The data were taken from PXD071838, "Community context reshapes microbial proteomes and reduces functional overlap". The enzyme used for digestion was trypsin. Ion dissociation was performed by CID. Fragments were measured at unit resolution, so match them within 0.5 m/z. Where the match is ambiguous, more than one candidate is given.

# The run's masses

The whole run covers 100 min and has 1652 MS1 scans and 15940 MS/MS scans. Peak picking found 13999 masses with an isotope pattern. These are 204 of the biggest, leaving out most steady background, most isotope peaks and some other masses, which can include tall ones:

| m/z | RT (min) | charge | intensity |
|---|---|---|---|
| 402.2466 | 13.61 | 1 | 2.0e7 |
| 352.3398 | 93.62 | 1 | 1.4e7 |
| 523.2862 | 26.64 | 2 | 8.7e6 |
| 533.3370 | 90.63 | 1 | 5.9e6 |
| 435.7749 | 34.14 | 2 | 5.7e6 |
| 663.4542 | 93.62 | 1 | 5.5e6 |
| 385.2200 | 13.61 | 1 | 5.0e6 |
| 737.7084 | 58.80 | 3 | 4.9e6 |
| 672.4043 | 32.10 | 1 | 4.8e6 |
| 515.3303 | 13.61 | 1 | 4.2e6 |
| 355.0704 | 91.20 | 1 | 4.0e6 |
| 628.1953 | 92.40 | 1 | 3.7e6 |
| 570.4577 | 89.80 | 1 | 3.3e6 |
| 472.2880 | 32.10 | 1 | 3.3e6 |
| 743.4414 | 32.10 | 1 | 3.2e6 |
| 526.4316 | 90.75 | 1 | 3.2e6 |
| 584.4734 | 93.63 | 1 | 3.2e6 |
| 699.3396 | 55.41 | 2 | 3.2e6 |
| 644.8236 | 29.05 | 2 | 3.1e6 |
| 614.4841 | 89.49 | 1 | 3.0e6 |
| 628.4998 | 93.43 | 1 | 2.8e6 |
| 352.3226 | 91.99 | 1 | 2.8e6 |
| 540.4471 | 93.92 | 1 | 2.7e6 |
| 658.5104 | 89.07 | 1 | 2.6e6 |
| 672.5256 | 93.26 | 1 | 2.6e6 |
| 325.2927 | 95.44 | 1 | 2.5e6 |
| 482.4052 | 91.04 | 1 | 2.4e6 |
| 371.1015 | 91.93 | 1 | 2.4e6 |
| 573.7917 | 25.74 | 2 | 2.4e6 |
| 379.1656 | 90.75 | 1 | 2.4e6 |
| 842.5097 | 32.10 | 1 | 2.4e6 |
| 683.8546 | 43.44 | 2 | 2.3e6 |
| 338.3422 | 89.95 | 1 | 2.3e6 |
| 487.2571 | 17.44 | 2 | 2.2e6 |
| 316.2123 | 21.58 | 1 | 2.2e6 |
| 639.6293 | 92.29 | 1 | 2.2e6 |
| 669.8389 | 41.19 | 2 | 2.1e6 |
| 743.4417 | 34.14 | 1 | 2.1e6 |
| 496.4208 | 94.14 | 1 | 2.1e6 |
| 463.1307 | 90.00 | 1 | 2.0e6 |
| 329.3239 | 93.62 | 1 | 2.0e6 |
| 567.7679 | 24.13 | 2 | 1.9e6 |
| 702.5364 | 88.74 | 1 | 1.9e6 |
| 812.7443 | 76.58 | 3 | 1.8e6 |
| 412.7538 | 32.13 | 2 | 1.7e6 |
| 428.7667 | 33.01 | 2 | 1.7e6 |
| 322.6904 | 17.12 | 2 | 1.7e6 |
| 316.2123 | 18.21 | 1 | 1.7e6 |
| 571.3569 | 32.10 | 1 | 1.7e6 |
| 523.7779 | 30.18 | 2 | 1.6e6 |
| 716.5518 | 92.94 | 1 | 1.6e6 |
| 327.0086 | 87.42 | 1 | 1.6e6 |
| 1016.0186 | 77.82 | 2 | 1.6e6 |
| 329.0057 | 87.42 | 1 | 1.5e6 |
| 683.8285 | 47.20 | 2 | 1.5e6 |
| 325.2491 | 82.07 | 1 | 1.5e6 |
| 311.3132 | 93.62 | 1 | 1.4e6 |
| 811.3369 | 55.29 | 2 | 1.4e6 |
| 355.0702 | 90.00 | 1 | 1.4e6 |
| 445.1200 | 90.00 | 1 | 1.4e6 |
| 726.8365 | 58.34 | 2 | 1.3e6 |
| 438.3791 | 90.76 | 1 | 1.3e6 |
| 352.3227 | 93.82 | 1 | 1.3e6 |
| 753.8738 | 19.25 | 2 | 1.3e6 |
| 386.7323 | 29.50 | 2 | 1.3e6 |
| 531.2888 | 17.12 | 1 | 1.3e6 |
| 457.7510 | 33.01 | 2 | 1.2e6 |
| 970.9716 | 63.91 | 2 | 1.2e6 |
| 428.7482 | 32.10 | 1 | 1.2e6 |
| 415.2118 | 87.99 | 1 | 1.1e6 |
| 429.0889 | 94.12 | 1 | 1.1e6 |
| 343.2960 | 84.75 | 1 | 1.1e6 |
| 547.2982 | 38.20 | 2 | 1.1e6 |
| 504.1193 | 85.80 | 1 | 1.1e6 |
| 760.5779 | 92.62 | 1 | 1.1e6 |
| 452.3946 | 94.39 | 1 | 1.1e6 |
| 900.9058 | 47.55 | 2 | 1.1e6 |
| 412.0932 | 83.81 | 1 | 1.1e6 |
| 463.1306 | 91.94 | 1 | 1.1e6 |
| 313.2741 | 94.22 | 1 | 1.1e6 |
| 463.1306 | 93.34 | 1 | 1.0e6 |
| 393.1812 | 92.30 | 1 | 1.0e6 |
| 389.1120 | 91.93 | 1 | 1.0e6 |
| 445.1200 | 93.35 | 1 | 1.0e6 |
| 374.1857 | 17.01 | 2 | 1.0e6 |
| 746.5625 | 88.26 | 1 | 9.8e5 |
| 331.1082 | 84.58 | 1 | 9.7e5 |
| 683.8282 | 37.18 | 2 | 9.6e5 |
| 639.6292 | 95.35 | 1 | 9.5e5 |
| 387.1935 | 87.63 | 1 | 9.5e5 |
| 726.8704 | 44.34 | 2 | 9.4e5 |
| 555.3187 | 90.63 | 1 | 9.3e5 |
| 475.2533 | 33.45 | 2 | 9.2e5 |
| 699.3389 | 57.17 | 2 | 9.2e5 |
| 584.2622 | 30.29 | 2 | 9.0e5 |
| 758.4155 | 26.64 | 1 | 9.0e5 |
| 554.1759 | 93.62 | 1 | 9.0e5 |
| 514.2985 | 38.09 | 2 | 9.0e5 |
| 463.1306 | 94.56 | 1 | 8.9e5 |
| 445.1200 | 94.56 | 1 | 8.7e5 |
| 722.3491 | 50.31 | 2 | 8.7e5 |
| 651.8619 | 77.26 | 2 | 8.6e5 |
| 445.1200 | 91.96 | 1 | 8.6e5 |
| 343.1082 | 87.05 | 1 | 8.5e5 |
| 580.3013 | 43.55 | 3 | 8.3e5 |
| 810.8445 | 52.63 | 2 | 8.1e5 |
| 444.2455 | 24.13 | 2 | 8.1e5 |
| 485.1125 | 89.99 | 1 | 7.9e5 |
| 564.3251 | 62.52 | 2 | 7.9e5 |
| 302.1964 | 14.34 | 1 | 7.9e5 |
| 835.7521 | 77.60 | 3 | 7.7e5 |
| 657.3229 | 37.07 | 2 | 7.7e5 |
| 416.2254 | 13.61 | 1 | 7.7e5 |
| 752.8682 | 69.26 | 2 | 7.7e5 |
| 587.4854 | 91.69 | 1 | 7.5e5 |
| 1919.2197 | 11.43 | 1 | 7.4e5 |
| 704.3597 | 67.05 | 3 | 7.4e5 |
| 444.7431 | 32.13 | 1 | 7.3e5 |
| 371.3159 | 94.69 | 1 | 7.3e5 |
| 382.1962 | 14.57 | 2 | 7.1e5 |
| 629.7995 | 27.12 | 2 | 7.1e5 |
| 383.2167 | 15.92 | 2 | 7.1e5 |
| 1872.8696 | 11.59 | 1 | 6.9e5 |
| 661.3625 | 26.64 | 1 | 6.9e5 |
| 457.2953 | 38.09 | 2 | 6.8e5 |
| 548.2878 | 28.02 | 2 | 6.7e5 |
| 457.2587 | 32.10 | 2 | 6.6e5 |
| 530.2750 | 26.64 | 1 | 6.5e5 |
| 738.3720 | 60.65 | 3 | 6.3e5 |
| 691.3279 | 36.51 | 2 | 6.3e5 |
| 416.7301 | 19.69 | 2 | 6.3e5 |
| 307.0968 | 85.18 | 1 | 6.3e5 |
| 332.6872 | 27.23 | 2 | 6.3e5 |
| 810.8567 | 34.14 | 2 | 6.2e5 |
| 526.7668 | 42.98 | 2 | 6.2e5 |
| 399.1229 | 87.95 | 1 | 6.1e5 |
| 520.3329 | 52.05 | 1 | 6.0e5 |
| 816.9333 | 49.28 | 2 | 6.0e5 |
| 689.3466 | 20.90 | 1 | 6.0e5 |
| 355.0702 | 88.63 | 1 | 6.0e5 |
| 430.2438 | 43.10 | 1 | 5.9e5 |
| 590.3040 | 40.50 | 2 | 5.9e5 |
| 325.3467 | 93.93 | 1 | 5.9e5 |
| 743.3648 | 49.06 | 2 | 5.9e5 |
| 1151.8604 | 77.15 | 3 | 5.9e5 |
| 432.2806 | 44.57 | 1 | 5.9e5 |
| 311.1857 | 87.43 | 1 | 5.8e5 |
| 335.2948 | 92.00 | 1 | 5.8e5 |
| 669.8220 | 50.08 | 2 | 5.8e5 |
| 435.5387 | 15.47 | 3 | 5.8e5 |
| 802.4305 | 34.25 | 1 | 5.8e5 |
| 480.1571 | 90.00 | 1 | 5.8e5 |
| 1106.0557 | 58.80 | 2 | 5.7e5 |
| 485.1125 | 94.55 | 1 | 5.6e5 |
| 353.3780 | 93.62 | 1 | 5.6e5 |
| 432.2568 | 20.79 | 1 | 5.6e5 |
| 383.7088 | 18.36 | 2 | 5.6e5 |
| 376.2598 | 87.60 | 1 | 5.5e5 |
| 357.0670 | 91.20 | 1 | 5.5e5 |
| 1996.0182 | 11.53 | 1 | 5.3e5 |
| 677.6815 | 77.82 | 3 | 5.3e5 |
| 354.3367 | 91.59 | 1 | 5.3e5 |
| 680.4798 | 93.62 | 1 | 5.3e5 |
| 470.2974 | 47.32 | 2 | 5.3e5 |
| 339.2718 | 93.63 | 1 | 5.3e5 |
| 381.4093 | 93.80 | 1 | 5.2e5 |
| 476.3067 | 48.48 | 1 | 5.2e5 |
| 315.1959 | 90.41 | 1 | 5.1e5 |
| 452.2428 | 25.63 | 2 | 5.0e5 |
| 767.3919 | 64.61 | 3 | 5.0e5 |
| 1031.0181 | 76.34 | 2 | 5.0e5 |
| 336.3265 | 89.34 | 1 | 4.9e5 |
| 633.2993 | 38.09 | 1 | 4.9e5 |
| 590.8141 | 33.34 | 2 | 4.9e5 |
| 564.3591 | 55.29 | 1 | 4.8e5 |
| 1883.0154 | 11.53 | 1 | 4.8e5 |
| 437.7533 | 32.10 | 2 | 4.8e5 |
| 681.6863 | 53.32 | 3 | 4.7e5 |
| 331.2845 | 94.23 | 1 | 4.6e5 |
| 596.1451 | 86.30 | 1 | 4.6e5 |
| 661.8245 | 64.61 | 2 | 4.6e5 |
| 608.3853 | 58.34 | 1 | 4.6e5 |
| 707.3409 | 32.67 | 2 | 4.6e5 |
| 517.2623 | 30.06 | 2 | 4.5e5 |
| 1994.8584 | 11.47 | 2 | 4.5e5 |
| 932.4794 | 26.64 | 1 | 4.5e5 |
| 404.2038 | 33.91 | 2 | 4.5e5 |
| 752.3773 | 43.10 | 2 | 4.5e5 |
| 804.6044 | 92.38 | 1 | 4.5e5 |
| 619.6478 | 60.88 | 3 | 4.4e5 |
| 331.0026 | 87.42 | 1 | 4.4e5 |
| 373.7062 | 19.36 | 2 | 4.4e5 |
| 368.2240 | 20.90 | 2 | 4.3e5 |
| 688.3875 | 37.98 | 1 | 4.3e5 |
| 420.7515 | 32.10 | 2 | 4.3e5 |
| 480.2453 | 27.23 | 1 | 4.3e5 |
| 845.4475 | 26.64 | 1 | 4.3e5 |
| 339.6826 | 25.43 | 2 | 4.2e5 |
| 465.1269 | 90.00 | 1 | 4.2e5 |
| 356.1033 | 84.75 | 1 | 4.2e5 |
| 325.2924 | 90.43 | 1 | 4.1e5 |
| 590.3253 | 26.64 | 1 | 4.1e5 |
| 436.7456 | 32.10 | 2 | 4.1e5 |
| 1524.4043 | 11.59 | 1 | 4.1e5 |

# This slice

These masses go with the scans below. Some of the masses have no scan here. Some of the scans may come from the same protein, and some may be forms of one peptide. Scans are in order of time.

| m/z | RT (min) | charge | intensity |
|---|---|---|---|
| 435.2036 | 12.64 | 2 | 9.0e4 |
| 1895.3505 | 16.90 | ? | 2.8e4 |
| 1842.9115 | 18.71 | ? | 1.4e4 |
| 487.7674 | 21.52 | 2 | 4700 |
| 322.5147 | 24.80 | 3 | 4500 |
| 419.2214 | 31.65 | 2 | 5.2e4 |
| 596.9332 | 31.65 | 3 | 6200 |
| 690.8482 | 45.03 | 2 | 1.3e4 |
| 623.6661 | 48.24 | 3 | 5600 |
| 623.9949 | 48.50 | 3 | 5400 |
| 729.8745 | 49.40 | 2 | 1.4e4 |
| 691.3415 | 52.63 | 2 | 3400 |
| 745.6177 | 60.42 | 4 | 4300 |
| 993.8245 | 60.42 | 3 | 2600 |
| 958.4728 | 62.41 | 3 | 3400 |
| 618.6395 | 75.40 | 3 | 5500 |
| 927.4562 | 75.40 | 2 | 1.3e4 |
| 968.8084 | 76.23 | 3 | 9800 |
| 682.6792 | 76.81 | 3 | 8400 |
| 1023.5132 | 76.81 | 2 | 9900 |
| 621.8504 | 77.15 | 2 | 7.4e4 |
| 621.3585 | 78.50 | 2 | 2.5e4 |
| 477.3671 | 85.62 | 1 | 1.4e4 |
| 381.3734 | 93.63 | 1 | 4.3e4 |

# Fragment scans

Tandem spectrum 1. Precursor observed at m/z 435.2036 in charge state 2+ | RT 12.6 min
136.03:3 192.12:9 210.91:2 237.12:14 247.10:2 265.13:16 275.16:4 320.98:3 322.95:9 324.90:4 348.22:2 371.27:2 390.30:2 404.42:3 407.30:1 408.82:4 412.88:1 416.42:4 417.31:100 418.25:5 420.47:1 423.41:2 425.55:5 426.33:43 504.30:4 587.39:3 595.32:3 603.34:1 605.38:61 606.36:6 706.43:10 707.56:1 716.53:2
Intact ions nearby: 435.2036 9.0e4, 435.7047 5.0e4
Peptide matches:
1. YTTNDAGK (confidence 99%)
Peak assignments: a2 = 237.12 | b2 = 265.13 | y3 = 275.16 | b3-H2O = 348.22 | prec-H2O(2+) = 426.33 | y5 = 504.30 | y6-H2O = 587.39 | b5 = 595.32 | y6 = 605.38 | y6 isotope = 606.36 | y7 = 706.43 | y7 isotope = 707.56

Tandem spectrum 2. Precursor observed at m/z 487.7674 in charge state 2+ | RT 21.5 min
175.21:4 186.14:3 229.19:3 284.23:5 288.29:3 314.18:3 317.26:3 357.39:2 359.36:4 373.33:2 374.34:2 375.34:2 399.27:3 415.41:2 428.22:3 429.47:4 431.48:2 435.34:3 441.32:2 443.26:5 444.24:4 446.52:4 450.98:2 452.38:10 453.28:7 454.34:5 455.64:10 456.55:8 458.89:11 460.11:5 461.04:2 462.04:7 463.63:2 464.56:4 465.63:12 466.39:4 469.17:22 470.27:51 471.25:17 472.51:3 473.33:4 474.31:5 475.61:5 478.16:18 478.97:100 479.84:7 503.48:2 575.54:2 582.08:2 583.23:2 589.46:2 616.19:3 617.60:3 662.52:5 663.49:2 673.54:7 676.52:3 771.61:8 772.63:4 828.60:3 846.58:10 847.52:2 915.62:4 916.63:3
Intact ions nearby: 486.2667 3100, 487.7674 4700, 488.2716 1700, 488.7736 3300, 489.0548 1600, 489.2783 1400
Peptide matches:
1. KNDLESIR (confidence 70%)
Peak assignments: y1 = 175.21 | y2 = 288.29 | y3 = 375.34 | prec-H2O(2+) = 478.97 | y7 = 846.58 | y7 isotope = 847.52

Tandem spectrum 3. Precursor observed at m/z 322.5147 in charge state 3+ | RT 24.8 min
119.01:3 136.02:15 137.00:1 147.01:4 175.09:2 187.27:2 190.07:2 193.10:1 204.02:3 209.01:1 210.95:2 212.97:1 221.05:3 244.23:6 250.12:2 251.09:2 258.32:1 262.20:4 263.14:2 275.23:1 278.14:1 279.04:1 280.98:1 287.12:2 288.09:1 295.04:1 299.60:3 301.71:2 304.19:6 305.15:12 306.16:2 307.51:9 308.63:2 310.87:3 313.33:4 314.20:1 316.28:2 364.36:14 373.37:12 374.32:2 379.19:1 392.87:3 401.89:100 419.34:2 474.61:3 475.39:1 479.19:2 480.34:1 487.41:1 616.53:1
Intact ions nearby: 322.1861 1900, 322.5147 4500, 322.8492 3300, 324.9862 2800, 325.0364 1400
Peptide matches:
1. YGEELVKK (confidence 99%)
Peak assignments: immonium Y = 136.02 | y1 = 147.01 | b2 = 221.05 | y4(2+) = 244.23 | y6-H2O(2+) = 364.36 | y6(2+) = 373.37 | y7(2+) = 401.89 | b4 = 479.19

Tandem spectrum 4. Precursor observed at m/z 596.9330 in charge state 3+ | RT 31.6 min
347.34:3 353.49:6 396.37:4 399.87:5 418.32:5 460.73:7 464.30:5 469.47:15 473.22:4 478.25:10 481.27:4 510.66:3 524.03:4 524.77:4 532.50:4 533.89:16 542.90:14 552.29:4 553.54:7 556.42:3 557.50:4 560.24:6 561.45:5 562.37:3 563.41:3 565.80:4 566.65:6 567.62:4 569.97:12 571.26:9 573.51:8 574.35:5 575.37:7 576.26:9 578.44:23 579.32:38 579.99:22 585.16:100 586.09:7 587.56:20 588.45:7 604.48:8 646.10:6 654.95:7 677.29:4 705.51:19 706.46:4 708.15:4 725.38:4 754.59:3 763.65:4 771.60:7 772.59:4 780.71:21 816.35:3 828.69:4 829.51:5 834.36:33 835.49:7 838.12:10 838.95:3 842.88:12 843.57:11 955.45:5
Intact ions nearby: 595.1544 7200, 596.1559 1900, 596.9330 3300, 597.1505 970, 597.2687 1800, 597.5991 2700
Peptide matches:
1. NDNHPM(ox)TEETWATVK (confidence 99%)
Peak assignments: y3 = 347.34 | y4 = 418.32 | b8-H2O(2+) = 469.47 | b8(2+) = 478.25 | b4 = 481.27 | b9-H2O(2+) = 533.89 | b9(2+) = 542.90 | b5 = 578.44 | y5-NH3 = 587.56 | y5-NH3 isotope = 588.45 | y5 = 604.48 | y11(2+) = 654.95 | y6 = 705.51 | y6 isotope = 706.46 | b6 = 725.38 | y13(2+) = 780.71 | y7 = 834.36 | y7 isotope = 835.49 | y14(2+) = 838.12 | b8 = 955.45

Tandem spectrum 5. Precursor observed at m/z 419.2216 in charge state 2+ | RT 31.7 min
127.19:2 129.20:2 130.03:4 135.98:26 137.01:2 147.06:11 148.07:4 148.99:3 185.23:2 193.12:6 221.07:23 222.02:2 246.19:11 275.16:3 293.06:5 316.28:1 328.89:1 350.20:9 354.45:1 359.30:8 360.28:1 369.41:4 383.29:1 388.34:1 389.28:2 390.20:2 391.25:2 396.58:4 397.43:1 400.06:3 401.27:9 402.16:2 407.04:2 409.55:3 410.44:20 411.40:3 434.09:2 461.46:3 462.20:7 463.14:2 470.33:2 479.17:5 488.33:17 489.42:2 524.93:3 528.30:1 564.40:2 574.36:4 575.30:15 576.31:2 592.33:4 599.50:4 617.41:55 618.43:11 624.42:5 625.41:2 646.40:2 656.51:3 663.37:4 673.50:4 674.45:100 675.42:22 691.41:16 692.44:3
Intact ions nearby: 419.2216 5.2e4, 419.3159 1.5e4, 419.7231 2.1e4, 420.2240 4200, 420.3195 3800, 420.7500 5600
Against scan 3, the neutral mass is about 128.09 Da lighter. Recurring here: that scan's b2, b4 and y1.
Peptide matches:
1. YGEELVK (confidence 99%)
Peak assignments: y1-NH3 = 130.03 | y1 = 147.06 | a2 = 193.12 | b2 = 221.07 | y2 = 246.19 | b3 = 350.20 | y3 = 359.30 | y3 isotope = 360.28 | prec-H2O(2+) = 410.44 | b4 = 479.17 | y4 = 488.33 | y4 isotope = 489.42 | b5-H2O = 574.36 | b5 = 592.33 | y5 = 617.41 | y5 isotope = 618.43 | a6 = 663.37 | y6 = 674.45 | y6 isotope = 675.42 | b6 = 691.41 | b6 isotope = 692.44

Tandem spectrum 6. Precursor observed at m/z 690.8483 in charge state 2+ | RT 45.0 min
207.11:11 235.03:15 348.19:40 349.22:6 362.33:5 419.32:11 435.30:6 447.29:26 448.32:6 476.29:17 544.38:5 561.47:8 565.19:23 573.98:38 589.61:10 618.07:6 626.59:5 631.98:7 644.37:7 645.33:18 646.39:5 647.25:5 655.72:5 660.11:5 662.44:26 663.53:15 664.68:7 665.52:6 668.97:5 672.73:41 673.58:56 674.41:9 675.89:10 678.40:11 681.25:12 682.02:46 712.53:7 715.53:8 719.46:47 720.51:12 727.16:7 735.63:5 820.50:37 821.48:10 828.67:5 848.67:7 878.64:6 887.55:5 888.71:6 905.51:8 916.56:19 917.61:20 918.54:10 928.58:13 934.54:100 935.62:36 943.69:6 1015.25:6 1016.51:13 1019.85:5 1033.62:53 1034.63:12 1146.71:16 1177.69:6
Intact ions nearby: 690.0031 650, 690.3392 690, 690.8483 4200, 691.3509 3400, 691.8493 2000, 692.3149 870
Peptide matches:
1. AYLVNTGWNGTGK (confidence 99%)
Peak assignments: a2 = 207.11 | b3 = 348.19 | y4 = 362.33 | a4 = 419.32 | b4 = 447.29 | b4 isotope = 448.32 | y5 = 476.29 | b5-NH3 = 544.38 | b5 = 561.47 | y11(2+) = 573.98 | b6-NH3 or y6-NH3 = 645.33 | y6 or b6 = 662.44 | prec-H2O(2+) = 682.02 | y7 = 719.46 | y7 isotope = 720.51 | y8 = 820.50 | y8 isotope = 821.48 | b8-H2O = 887.55 | b8 = 905.51 | y9-H2O = 916.56 | y9 = 934.54 | y9 isotope = 935.62 | y10-NH3 = 1016.51 | y10 = 1033.62 | y10 isotope = 1034.63 | y11 = 1146.71 | b11 = 1177.69

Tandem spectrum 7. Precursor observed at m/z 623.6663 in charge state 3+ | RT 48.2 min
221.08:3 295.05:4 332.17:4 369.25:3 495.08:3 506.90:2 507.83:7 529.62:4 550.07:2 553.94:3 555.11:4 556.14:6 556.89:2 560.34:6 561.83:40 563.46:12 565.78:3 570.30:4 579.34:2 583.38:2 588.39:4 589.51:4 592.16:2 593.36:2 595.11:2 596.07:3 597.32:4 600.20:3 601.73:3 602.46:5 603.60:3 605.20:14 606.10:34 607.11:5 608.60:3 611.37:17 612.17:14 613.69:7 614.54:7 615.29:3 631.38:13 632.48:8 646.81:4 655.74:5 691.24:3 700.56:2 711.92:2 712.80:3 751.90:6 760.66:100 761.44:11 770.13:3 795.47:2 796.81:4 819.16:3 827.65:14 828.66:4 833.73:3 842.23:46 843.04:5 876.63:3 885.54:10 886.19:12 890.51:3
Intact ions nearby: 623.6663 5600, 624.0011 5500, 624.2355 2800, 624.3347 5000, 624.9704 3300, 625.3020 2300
Peptide matches:
1. VSYPISHINNIAAEVNK (confidence 99%)
Peak assignments: y15(3+) = 561.83 | b10(2+) = 563.46 | y6 = 631.38 | y14(2+) = 760.66 | y15(2+) = 842.23 | y16(2+) = 885.54

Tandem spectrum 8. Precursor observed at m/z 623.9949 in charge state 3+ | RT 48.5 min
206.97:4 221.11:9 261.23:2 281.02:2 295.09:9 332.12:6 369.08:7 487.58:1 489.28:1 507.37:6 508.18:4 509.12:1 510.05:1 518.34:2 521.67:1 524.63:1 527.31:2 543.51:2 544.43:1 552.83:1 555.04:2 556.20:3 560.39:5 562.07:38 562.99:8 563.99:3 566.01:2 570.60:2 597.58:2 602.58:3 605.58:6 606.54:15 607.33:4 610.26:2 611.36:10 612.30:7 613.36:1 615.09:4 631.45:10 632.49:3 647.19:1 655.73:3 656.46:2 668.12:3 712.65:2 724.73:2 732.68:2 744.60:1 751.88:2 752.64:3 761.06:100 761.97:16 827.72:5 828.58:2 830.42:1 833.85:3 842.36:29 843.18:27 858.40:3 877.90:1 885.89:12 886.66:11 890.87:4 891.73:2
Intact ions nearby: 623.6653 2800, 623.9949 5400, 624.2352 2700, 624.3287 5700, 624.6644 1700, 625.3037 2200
Relative to scan 7, this peptide measures about 0.99 Da heavier. Recurring here: that scan's y6, y14(2+), y15(2+), y15(3+) and y16(2+).
Peptide matches:
1. VSYPISHIN(deam)NIAAEVNK (confidence 75%)
2. VSYPISHINN(deam)IAAEVNK (confidence 15%)
Peak assignments (first sequence): y15(3+) = 562.07 | b11-H2O(2+) = 611.36 | y6 = 631.45 | y6 isotope = 632.49 | y14(2+) = 761.06 | y15(2+) = 842.36 | y8 = 858.40 | y16(2+) = 885.89

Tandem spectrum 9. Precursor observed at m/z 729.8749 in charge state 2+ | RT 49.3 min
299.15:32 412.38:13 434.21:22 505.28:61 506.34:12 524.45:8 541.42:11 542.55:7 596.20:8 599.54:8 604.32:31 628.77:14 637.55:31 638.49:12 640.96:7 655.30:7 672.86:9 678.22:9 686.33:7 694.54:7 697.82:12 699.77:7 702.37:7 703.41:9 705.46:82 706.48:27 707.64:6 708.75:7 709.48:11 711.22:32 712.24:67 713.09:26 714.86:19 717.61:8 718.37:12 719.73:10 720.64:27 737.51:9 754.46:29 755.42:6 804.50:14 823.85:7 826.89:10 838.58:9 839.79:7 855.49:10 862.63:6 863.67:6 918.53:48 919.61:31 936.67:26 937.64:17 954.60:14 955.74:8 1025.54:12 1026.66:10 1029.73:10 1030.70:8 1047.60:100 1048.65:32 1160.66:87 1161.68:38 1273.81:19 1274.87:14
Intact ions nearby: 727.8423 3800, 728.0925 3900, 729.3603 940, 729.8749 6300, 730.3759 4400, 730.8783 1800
Peptide matches:
1. NALLENVTVADDGK (confidence 99%)
Peak assignments: b3 = 299.15 | b4 = 412.38 | y4 = 434.21 | y5 = 505.28 | y5 isotope = 506.34 | y10(2+) or b5-NH3 = 524.45 | b5 = 541.42 | y6 = 604.32 | y12(2+) = 637.55 | b6 = 655.30 | y13(2+) = 672.86 | y7 = 705.46 | y7 isotope = 706.48 | b7-NH3 = 737.51 | b7 = 754.46 | b7 isotope = 755.42 | y8 = 804.50 | b8-NH3 = 838.58 | b8 = 855.49 | y9 = 918.53 | y9 isotope = 919.61 | b9-H2O = 936.67 | b9-H2O isotope = 937.64 | b9 = 954.60 | b9 isotope = 955.74 | b10 = 1025.54 | y10 = 1047.60 | y10 isotope = 1048.65 | y11 = 1160.66 | y11 isotope = 1161.68 | y12 = 1273.81 | y12 isotope = 1274.87

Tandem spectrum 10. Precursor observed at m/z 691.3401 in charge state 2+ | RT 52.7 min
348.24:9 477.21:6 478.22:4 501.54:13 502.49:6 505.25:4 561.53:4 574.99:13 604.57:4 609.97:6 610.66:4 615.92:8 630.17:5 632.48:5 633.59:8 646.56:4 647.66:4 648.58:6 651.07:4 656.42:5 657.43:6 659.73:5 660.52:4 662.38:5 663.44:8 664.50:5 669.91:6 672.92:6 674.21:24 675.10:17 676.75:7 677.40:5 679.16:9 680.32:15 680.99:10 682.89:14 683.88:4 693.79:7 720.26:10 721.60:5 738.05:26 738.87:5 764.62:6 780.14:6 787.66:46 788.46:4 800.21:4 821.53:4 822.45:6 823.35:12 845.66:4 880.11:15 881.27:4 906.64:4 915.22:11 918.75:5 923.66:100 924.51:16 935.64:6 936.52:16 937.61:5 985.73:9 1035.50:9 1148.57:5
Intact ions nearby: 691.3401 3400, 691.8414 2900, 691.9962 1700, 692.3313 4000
Peptide matches: not identified

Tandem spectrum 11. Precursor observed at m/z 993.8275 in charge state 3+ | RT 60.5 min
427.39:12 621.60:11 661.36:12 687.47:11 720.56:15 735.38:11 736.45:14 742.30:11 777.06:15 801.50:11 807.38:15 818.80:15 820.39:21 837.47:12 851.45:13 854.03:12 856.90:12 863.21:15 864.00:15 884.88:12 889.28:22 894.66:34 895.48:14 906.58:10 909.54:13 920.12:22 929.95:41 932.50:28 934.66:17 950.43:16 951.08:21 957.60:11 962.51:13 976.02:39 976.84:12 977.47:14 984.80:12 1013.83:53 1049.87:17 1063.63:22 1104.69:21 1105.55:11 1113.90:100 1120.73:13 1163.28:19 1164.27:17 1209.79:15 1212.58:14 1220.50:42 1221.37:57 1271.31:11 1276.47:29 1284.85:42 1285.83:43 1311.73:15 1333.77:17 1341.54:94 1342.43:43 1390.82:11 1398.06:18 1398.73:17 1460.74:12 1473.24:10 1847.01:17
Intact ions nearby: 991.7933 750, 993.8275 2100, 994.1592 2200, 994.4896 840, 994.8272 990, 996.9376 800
Peptide matches:
1. NALLENVTVADDGKIDFDDKSVTENTR (confidence 90%)
Peak assignments: b7-H2O = 736.45 | b8-H2O = 837.47 | y15(2+) = 863.21 | y24(3+) = 894.66 | y25(3+) = 932.50 | y8 = 934.66 | y18(2+) = 1013.83 | y9 = 1049.87 | y20-H2O(2+) = 1104.69 | y20(2+) = 1113.90 | y21(2+) = 1163.28 | y22(2+) = 1220.50 | y23(2+) = 1284.85 | y11 = 1311.73 | y24(2+) = 1341.54 | y25(2+) = 1398.06

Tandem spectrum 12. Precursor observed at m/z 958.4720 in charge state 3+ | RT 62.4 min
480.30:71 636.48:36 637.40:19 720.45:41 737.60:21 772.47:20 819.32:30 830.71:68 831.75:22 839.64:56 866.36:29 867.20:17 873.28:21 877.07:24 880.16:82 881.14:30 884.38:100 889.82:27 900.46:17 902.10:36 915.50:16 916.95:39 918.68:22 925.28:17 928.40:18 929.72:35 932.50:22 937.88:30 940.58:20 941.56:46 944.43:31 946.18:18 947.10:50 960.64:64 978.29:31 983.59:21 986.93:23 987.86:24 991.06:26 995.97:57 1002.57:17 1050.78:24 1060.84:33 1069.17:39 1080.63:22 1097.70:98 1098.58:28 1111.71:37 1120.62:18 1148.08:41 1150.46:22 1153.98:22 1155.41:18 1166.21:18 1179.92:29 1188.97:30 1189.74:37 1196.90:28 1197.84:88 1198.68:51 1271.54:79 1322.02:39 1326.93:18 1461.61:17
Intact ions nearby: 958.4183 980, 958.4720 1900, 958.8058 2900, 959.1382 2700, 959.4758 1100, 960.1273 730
Peptide matches:
1. AGLEGYEVGKNTELDTVNVM(ox)TGVFTGR (confidence 99%)
Peak assignments: y4 = 480.30 | y6 = 636.48 | y6 isotope = 637.40 | b7 = 720.45 | y7 = 737.60 | b16(2+) = 839.64 | b17-H2O(2+) = 880.16 | b18(2+) = 946.18 | y9 = 983.59 | b19(2+) = 995.97 | b20(2+) = 1069.17 | y10-NH3 = 1080.63 | y10 = 1097.70 | y10 isotope = 1098.58 | b22(2+) = 1148.08 | b23(2+) = 1197.84 | b24(2+) = 1271.54 | b25(2+) = 1322.02

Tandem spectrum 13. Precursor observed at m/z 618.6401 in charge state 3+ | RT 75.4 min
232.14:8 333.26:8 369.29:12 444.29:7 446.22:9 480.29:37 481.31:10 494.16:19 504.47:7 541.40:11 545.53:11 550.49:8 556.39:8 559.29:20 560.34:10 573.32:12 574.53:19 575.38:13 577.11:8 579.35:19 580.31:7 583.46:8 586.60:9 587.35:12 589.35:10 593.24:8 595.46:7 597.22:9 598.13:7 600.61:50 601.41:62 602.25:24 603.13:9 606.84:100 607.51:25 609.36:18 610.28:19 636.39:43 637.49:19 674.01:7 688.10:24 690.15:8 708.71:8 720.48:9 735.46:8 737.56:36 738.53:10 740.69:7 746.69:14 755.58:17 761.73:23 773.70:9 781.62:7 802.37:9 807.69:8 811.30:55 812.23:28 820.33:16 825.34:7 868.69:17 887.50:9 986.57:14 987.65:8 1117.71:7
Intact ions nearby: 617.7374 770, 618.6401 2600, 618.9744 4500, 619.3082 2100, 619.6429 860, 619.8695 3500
Compared with scan 12, the neutral mass is about 1019.50 Da lighter. The peaks in common include scan 12's y4, y6 and y7. Shifted by that mass, divided by the ion's charge: scan 12's b20(2+) to 559.29 (b10(2+) here), b23(2+) to 688.10 (b13(2+) here), b24(2+) to 761.73 (b14(2+) here).
Peptide matches:
1. NTELDTVNVMTGVFTGR (confidence 99%)
Peak assignments: y2 = 232.14 | y3 = 333.26 | y7(2+) = 369.29 | b8(2+) = 444.29 | y4 = 480.29 | y4 isotope = 481.31 | y10(2+) = 541.40 | b10-H2O(2+) = 550.49 | b5-NH3 = 556.39 | b10(2+) = 559.29 | b5 = 573.32 | y5 = 579.35 | y5 isotope = 580.31 | y6 = 636.39 | y6 isotope = 637.49 | b13(2+) = 688.10 | y7 = 737.56 | y7 isotope = 738.53 | y14(2+) = 755.58 | b14(2+) = 761.73 | b8 = 887.50 | b9 = 986.57 | b9 isotope = 987.65 | b10 = 1117.71

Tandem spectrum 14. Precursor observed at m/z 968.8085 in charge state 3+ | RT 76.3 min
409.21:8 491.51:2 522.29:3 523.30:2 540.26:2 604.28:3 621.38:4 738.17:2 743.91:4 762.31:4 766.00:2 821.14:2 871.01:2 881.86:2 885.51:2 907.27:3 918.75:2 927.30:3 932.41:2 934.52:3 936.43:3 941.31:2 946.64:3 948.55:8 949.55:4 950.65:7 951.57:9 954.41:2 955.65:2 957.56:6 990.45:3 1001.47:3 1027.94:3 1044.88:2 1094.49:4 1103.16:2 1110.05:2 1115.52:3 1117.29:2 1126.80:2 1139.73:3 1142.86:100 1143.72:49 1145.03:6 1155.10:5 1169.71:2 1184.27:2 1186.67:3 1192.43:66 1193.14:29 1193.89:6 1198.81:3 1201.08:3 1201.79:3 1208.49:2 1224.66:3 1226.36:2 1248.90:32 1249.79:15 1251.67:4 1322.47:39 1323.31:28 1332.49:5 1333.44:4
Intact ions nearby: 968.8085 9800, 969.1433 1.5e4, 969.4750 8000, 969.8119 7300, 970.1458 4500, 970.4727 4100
Peptide matches:
1. NM(ox)FIVPTDEELANFKPDFVVYNASK (confidence 90%)
Peak assignments: b3 = 409.21 | b4 = 522.29 | b5-NH3 = 604.28 | b5 = 621.38 | b8 = 934.52 | y10 = 1139.73 | y20(2+) = 1142.86 | y21(2+) or b10 = 1192.43 | y22(2+) = 1248.90 | y23(2+) = 1322.47

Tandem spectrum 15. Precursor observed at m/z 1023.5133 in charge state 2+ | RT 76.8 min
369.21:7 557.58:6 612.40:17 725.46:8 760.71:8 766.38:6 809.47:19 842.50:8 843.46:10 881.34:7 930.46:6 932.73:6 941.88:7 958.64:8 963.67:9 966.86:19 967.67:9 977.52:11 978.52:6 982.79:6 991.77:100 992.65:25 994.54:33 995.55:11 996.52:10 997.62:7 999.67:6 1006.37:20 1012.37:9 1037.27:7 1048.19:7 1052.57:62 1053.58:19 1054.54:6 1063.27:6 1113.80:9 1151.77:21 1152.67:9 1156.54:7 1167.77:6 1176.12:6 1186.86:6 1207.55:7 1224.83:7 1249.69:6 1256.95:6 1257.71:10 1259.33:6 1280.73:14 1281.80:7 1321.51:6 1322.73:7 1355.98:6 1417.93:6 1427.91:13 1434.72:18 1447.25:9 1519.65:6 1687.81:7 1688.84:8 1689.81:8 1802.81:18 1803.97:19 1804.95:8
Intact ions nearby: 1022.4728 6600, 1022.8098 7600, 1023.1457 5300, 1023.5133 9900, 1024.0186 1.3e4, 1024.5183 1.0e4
Peptide matches:
1. IPM(ox)FNFEVPTELPGVDPK (confidence 99%)
Peak assignments: y6 = 612.40 | y7 = 725.46 | b6 = 766.38 | b8-NH3 = 977.52 | b8-NH3 isotope = 978.52 | b8 = 994.54 | b8 isotope = 995.55 | y10 = 1052.57 | y10 isotope = 1053.58 | y11 = 1151.77 | y11 isotope = 1152.67 | y12 = 1280.73 | y12 isotope = 1281.80 | y13 = 1427.91 | b12 = 1434.72 | b15 = 1687.81 | y15 = 1688.84 | y15 isotope = 1689.81 | b16 = 1802.81 | b16 isotope = 1803.97

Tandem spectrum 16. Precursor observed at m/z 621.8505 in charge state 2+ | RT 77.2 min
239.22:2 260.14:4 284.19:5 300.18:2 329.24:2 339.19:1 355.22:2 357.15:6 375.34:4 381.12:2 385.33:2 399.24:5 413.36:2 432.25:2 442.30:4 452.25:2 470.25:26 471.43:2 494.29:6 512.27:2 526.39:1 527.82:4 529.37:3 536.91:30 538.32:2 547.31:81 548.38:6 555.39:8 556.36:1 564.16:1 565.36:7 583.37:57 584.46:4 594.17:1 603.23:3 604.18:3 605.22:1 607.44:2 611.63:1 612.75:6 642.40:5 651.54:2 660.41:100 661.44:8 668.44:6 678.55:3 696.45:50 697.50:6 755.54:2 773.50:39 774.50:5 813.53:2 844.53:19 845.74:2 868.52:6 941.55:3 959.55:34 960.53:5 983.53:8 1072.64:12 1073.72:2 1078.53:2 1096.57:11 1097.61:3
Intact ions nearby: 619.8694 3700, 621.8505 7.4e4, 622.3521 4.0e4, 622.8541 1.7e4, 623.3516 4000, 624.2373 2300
Peptide matches:
1. GIIDAILN(deam)GDIK (confidence 98%)
Peak assignments: y2 = 260.14 | b3 = 284.19 | y3 = 375.34 | b4 = 399.24 | y4 = 432.25 | a5 = 442.30 | b5-H2O = 452.25 | b5 = 470.25 | b5 isotope = 471.43 | y5-H2O = 529.37 | y10(2+) = 536.91 | y5 = 547.31 | y5 isotope = 548.38 | a6 = 555.39 | b6-H2O = 565.36 | b6 = 583.37 | b6 isotope = 584.46 | y6-H2O = 642.40 | y6 = 660.41 | y6 isotope = 661.44 | a7 = 668.44 | b7-H2O = 678.55 | b7 = 696.45 | b7 isotope = 697.50 | y7-H2O = 755.54 | y7 = 773.50 | y7 isotope = 774.50 | y8 = 844.53 | b9 = 868.52 | y9-H2O = 941.55 | y9 = 959.55 | y9 isotope = 960.53 | b10 = 983.53 | y10 = 1072.64 | y10 isotope = 1073.72 | b11 = 1096.57 | b11 isotope = 1097.61

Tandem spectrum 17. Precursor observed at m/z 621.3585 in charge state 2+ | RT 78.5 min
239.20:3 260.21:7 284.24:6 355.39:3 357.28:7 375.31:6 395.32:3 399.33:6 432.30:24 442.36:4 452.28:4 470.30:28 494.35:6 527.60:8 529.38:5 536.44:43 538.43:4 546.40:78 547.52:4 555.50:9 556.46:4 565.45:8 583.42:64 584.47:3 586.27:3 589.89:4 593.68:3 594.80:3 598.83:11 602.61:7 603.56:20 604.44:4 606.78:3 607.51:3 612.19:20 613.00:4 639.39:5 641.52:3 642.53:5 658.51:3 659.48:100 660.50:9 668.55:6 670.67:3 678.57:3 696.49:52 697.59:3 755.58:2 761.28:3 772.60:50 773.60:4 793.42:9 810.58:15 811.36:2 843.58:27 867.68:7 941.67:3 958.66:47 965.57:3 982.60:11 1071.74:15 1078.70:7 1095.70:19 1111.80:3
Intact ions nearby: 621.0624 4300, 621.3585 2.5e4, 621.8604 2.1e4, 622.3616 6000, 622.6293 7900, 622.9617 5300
Compared with scan 16, the neutral mass is about 0.98 Da lighter. The peaks in common include that scan's b4, b5, b6, b7, y2, y3, y4 and y10(2+).
Peptide matches:
1. GIIDAILNGDIK (confidence 99%)
Peak assignments: y2 = 260.21 | b3 = 284.24 | y3-H2O = 357.28 | y3 = 375.31 | b4 = 399.33 | y4 = 432.30 | a5 = 442.36 | b5-H2O = 452.28 | b5 = 470.30 | y10-H2O(2+) = 527.60 | y5-NH3 = 529.38 | y10(2+) = 536.44 | y5 = 546.40 | y5 isotope = 547.52 | a6 = 555.50 | b6-H2O = 565.45 | b6 = 583.42 | b6 isotope = 584.47 | y6-H2O = 641.52 | y6-NH3 = 642.53 | y6 = 659.48 | y6 isotope = 660.50 | a7 = 668.55 | b7-H2O = 678.57 | b7 = 696.49 | b7 isotope = 697.59 | y7-NH3 = 755.58 | y7 = 772.60 | y7 isotope = 773.60 | b8 = 810.58 | y8 = 843.58 | b9 = 867.68 | y9-NH3 = 941.67 | y9 = 958.66 | b10-NH3 = 965.57 | b10 = 982.60 | y10 = 1071.74 | b11-NH3 = 1078.70 | b11 = 1095.70

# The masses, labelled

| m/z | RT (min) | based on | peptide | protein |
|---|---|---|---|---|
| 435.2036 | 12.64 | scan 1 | YTTNDAGK | pckA |
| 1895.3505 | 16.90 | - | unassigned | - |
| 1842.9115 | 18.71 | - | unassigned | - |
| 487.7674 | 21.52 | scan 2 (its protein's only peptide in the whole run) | KNDLESIR (uncertain) | TIR domain-containing protein (A0A1M6XAK1), if the peptide is right (rests on one peptide) |
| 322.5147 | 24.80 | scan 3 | YGEELVKK | pckA |
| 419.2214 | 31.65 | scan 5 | YGEELVK | pckA |
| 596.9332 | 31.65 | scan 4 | NDNHPM(ox)TEETWATVK | pckA |
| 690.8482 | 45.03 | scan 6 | AYLVNTGWNGTGK | pckA |
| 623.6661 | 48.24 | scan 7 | VSYPISHINNIAAEVNK | pckA |
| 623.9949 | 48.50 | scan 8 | VSYPISHIN(deam)NIAAEVNK (site uncertain) | pckA |
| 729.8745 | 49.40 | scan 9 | NALLENVTVADDGK | pckA |
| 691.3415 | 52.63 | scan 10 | unassigned | - |
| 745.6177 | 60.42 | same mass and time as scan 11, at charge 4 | NALLENVTVADDGKIDFDDKSVTENTR | pckA |
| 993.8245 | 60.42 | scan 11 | NALLENVTVADDGKIDFDDKSVTENTR | pckA |
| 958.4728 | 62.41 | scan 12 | AGLEGYEVGKNTELDTVNVM(ox)TGVFTGR | pckA |
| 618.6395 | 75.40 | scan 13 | NTELDTVNVMTGVFTGR | pckA |
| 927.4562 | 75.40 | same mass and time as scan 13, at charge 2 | NTELDTVNVMTGVFTGR | pckA |
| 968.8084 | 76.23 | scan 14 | NM(ox)FIVPTDEELANFKPDFVVYNASK | pckA |
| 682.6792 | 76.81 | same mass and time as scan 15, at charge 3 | IPM(ox)FNFEVPTELPGVDPK | pckA |
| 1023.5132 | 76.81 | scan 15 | IPM(ox)FNFEVPTELPGVDPK | pckA |
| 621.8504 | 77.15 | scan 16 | GIIDAILN(deam)GDIK | pckA |
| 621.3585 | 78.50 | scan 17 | GIIDAILNGDIK | pckA |
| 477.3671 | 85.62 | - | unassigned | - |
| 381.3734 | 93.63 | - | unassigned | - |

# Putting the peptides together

- Scans 1, 3, 4, 5, 6, 7, 8, 9, 11, 12, 13, 14, 15, 16 and 17: 13 peptides of Phosphoenolpyruvate carboxykinase (ATP) (pckA, A0A1M6AEM9, Butyrivibrio fibrisolvens). These scans cover residues 33-59, 85-99, 143-167, 301-344, 418-425, 433-445, 454-465, 472-489 and 521-528 of its 537 residues.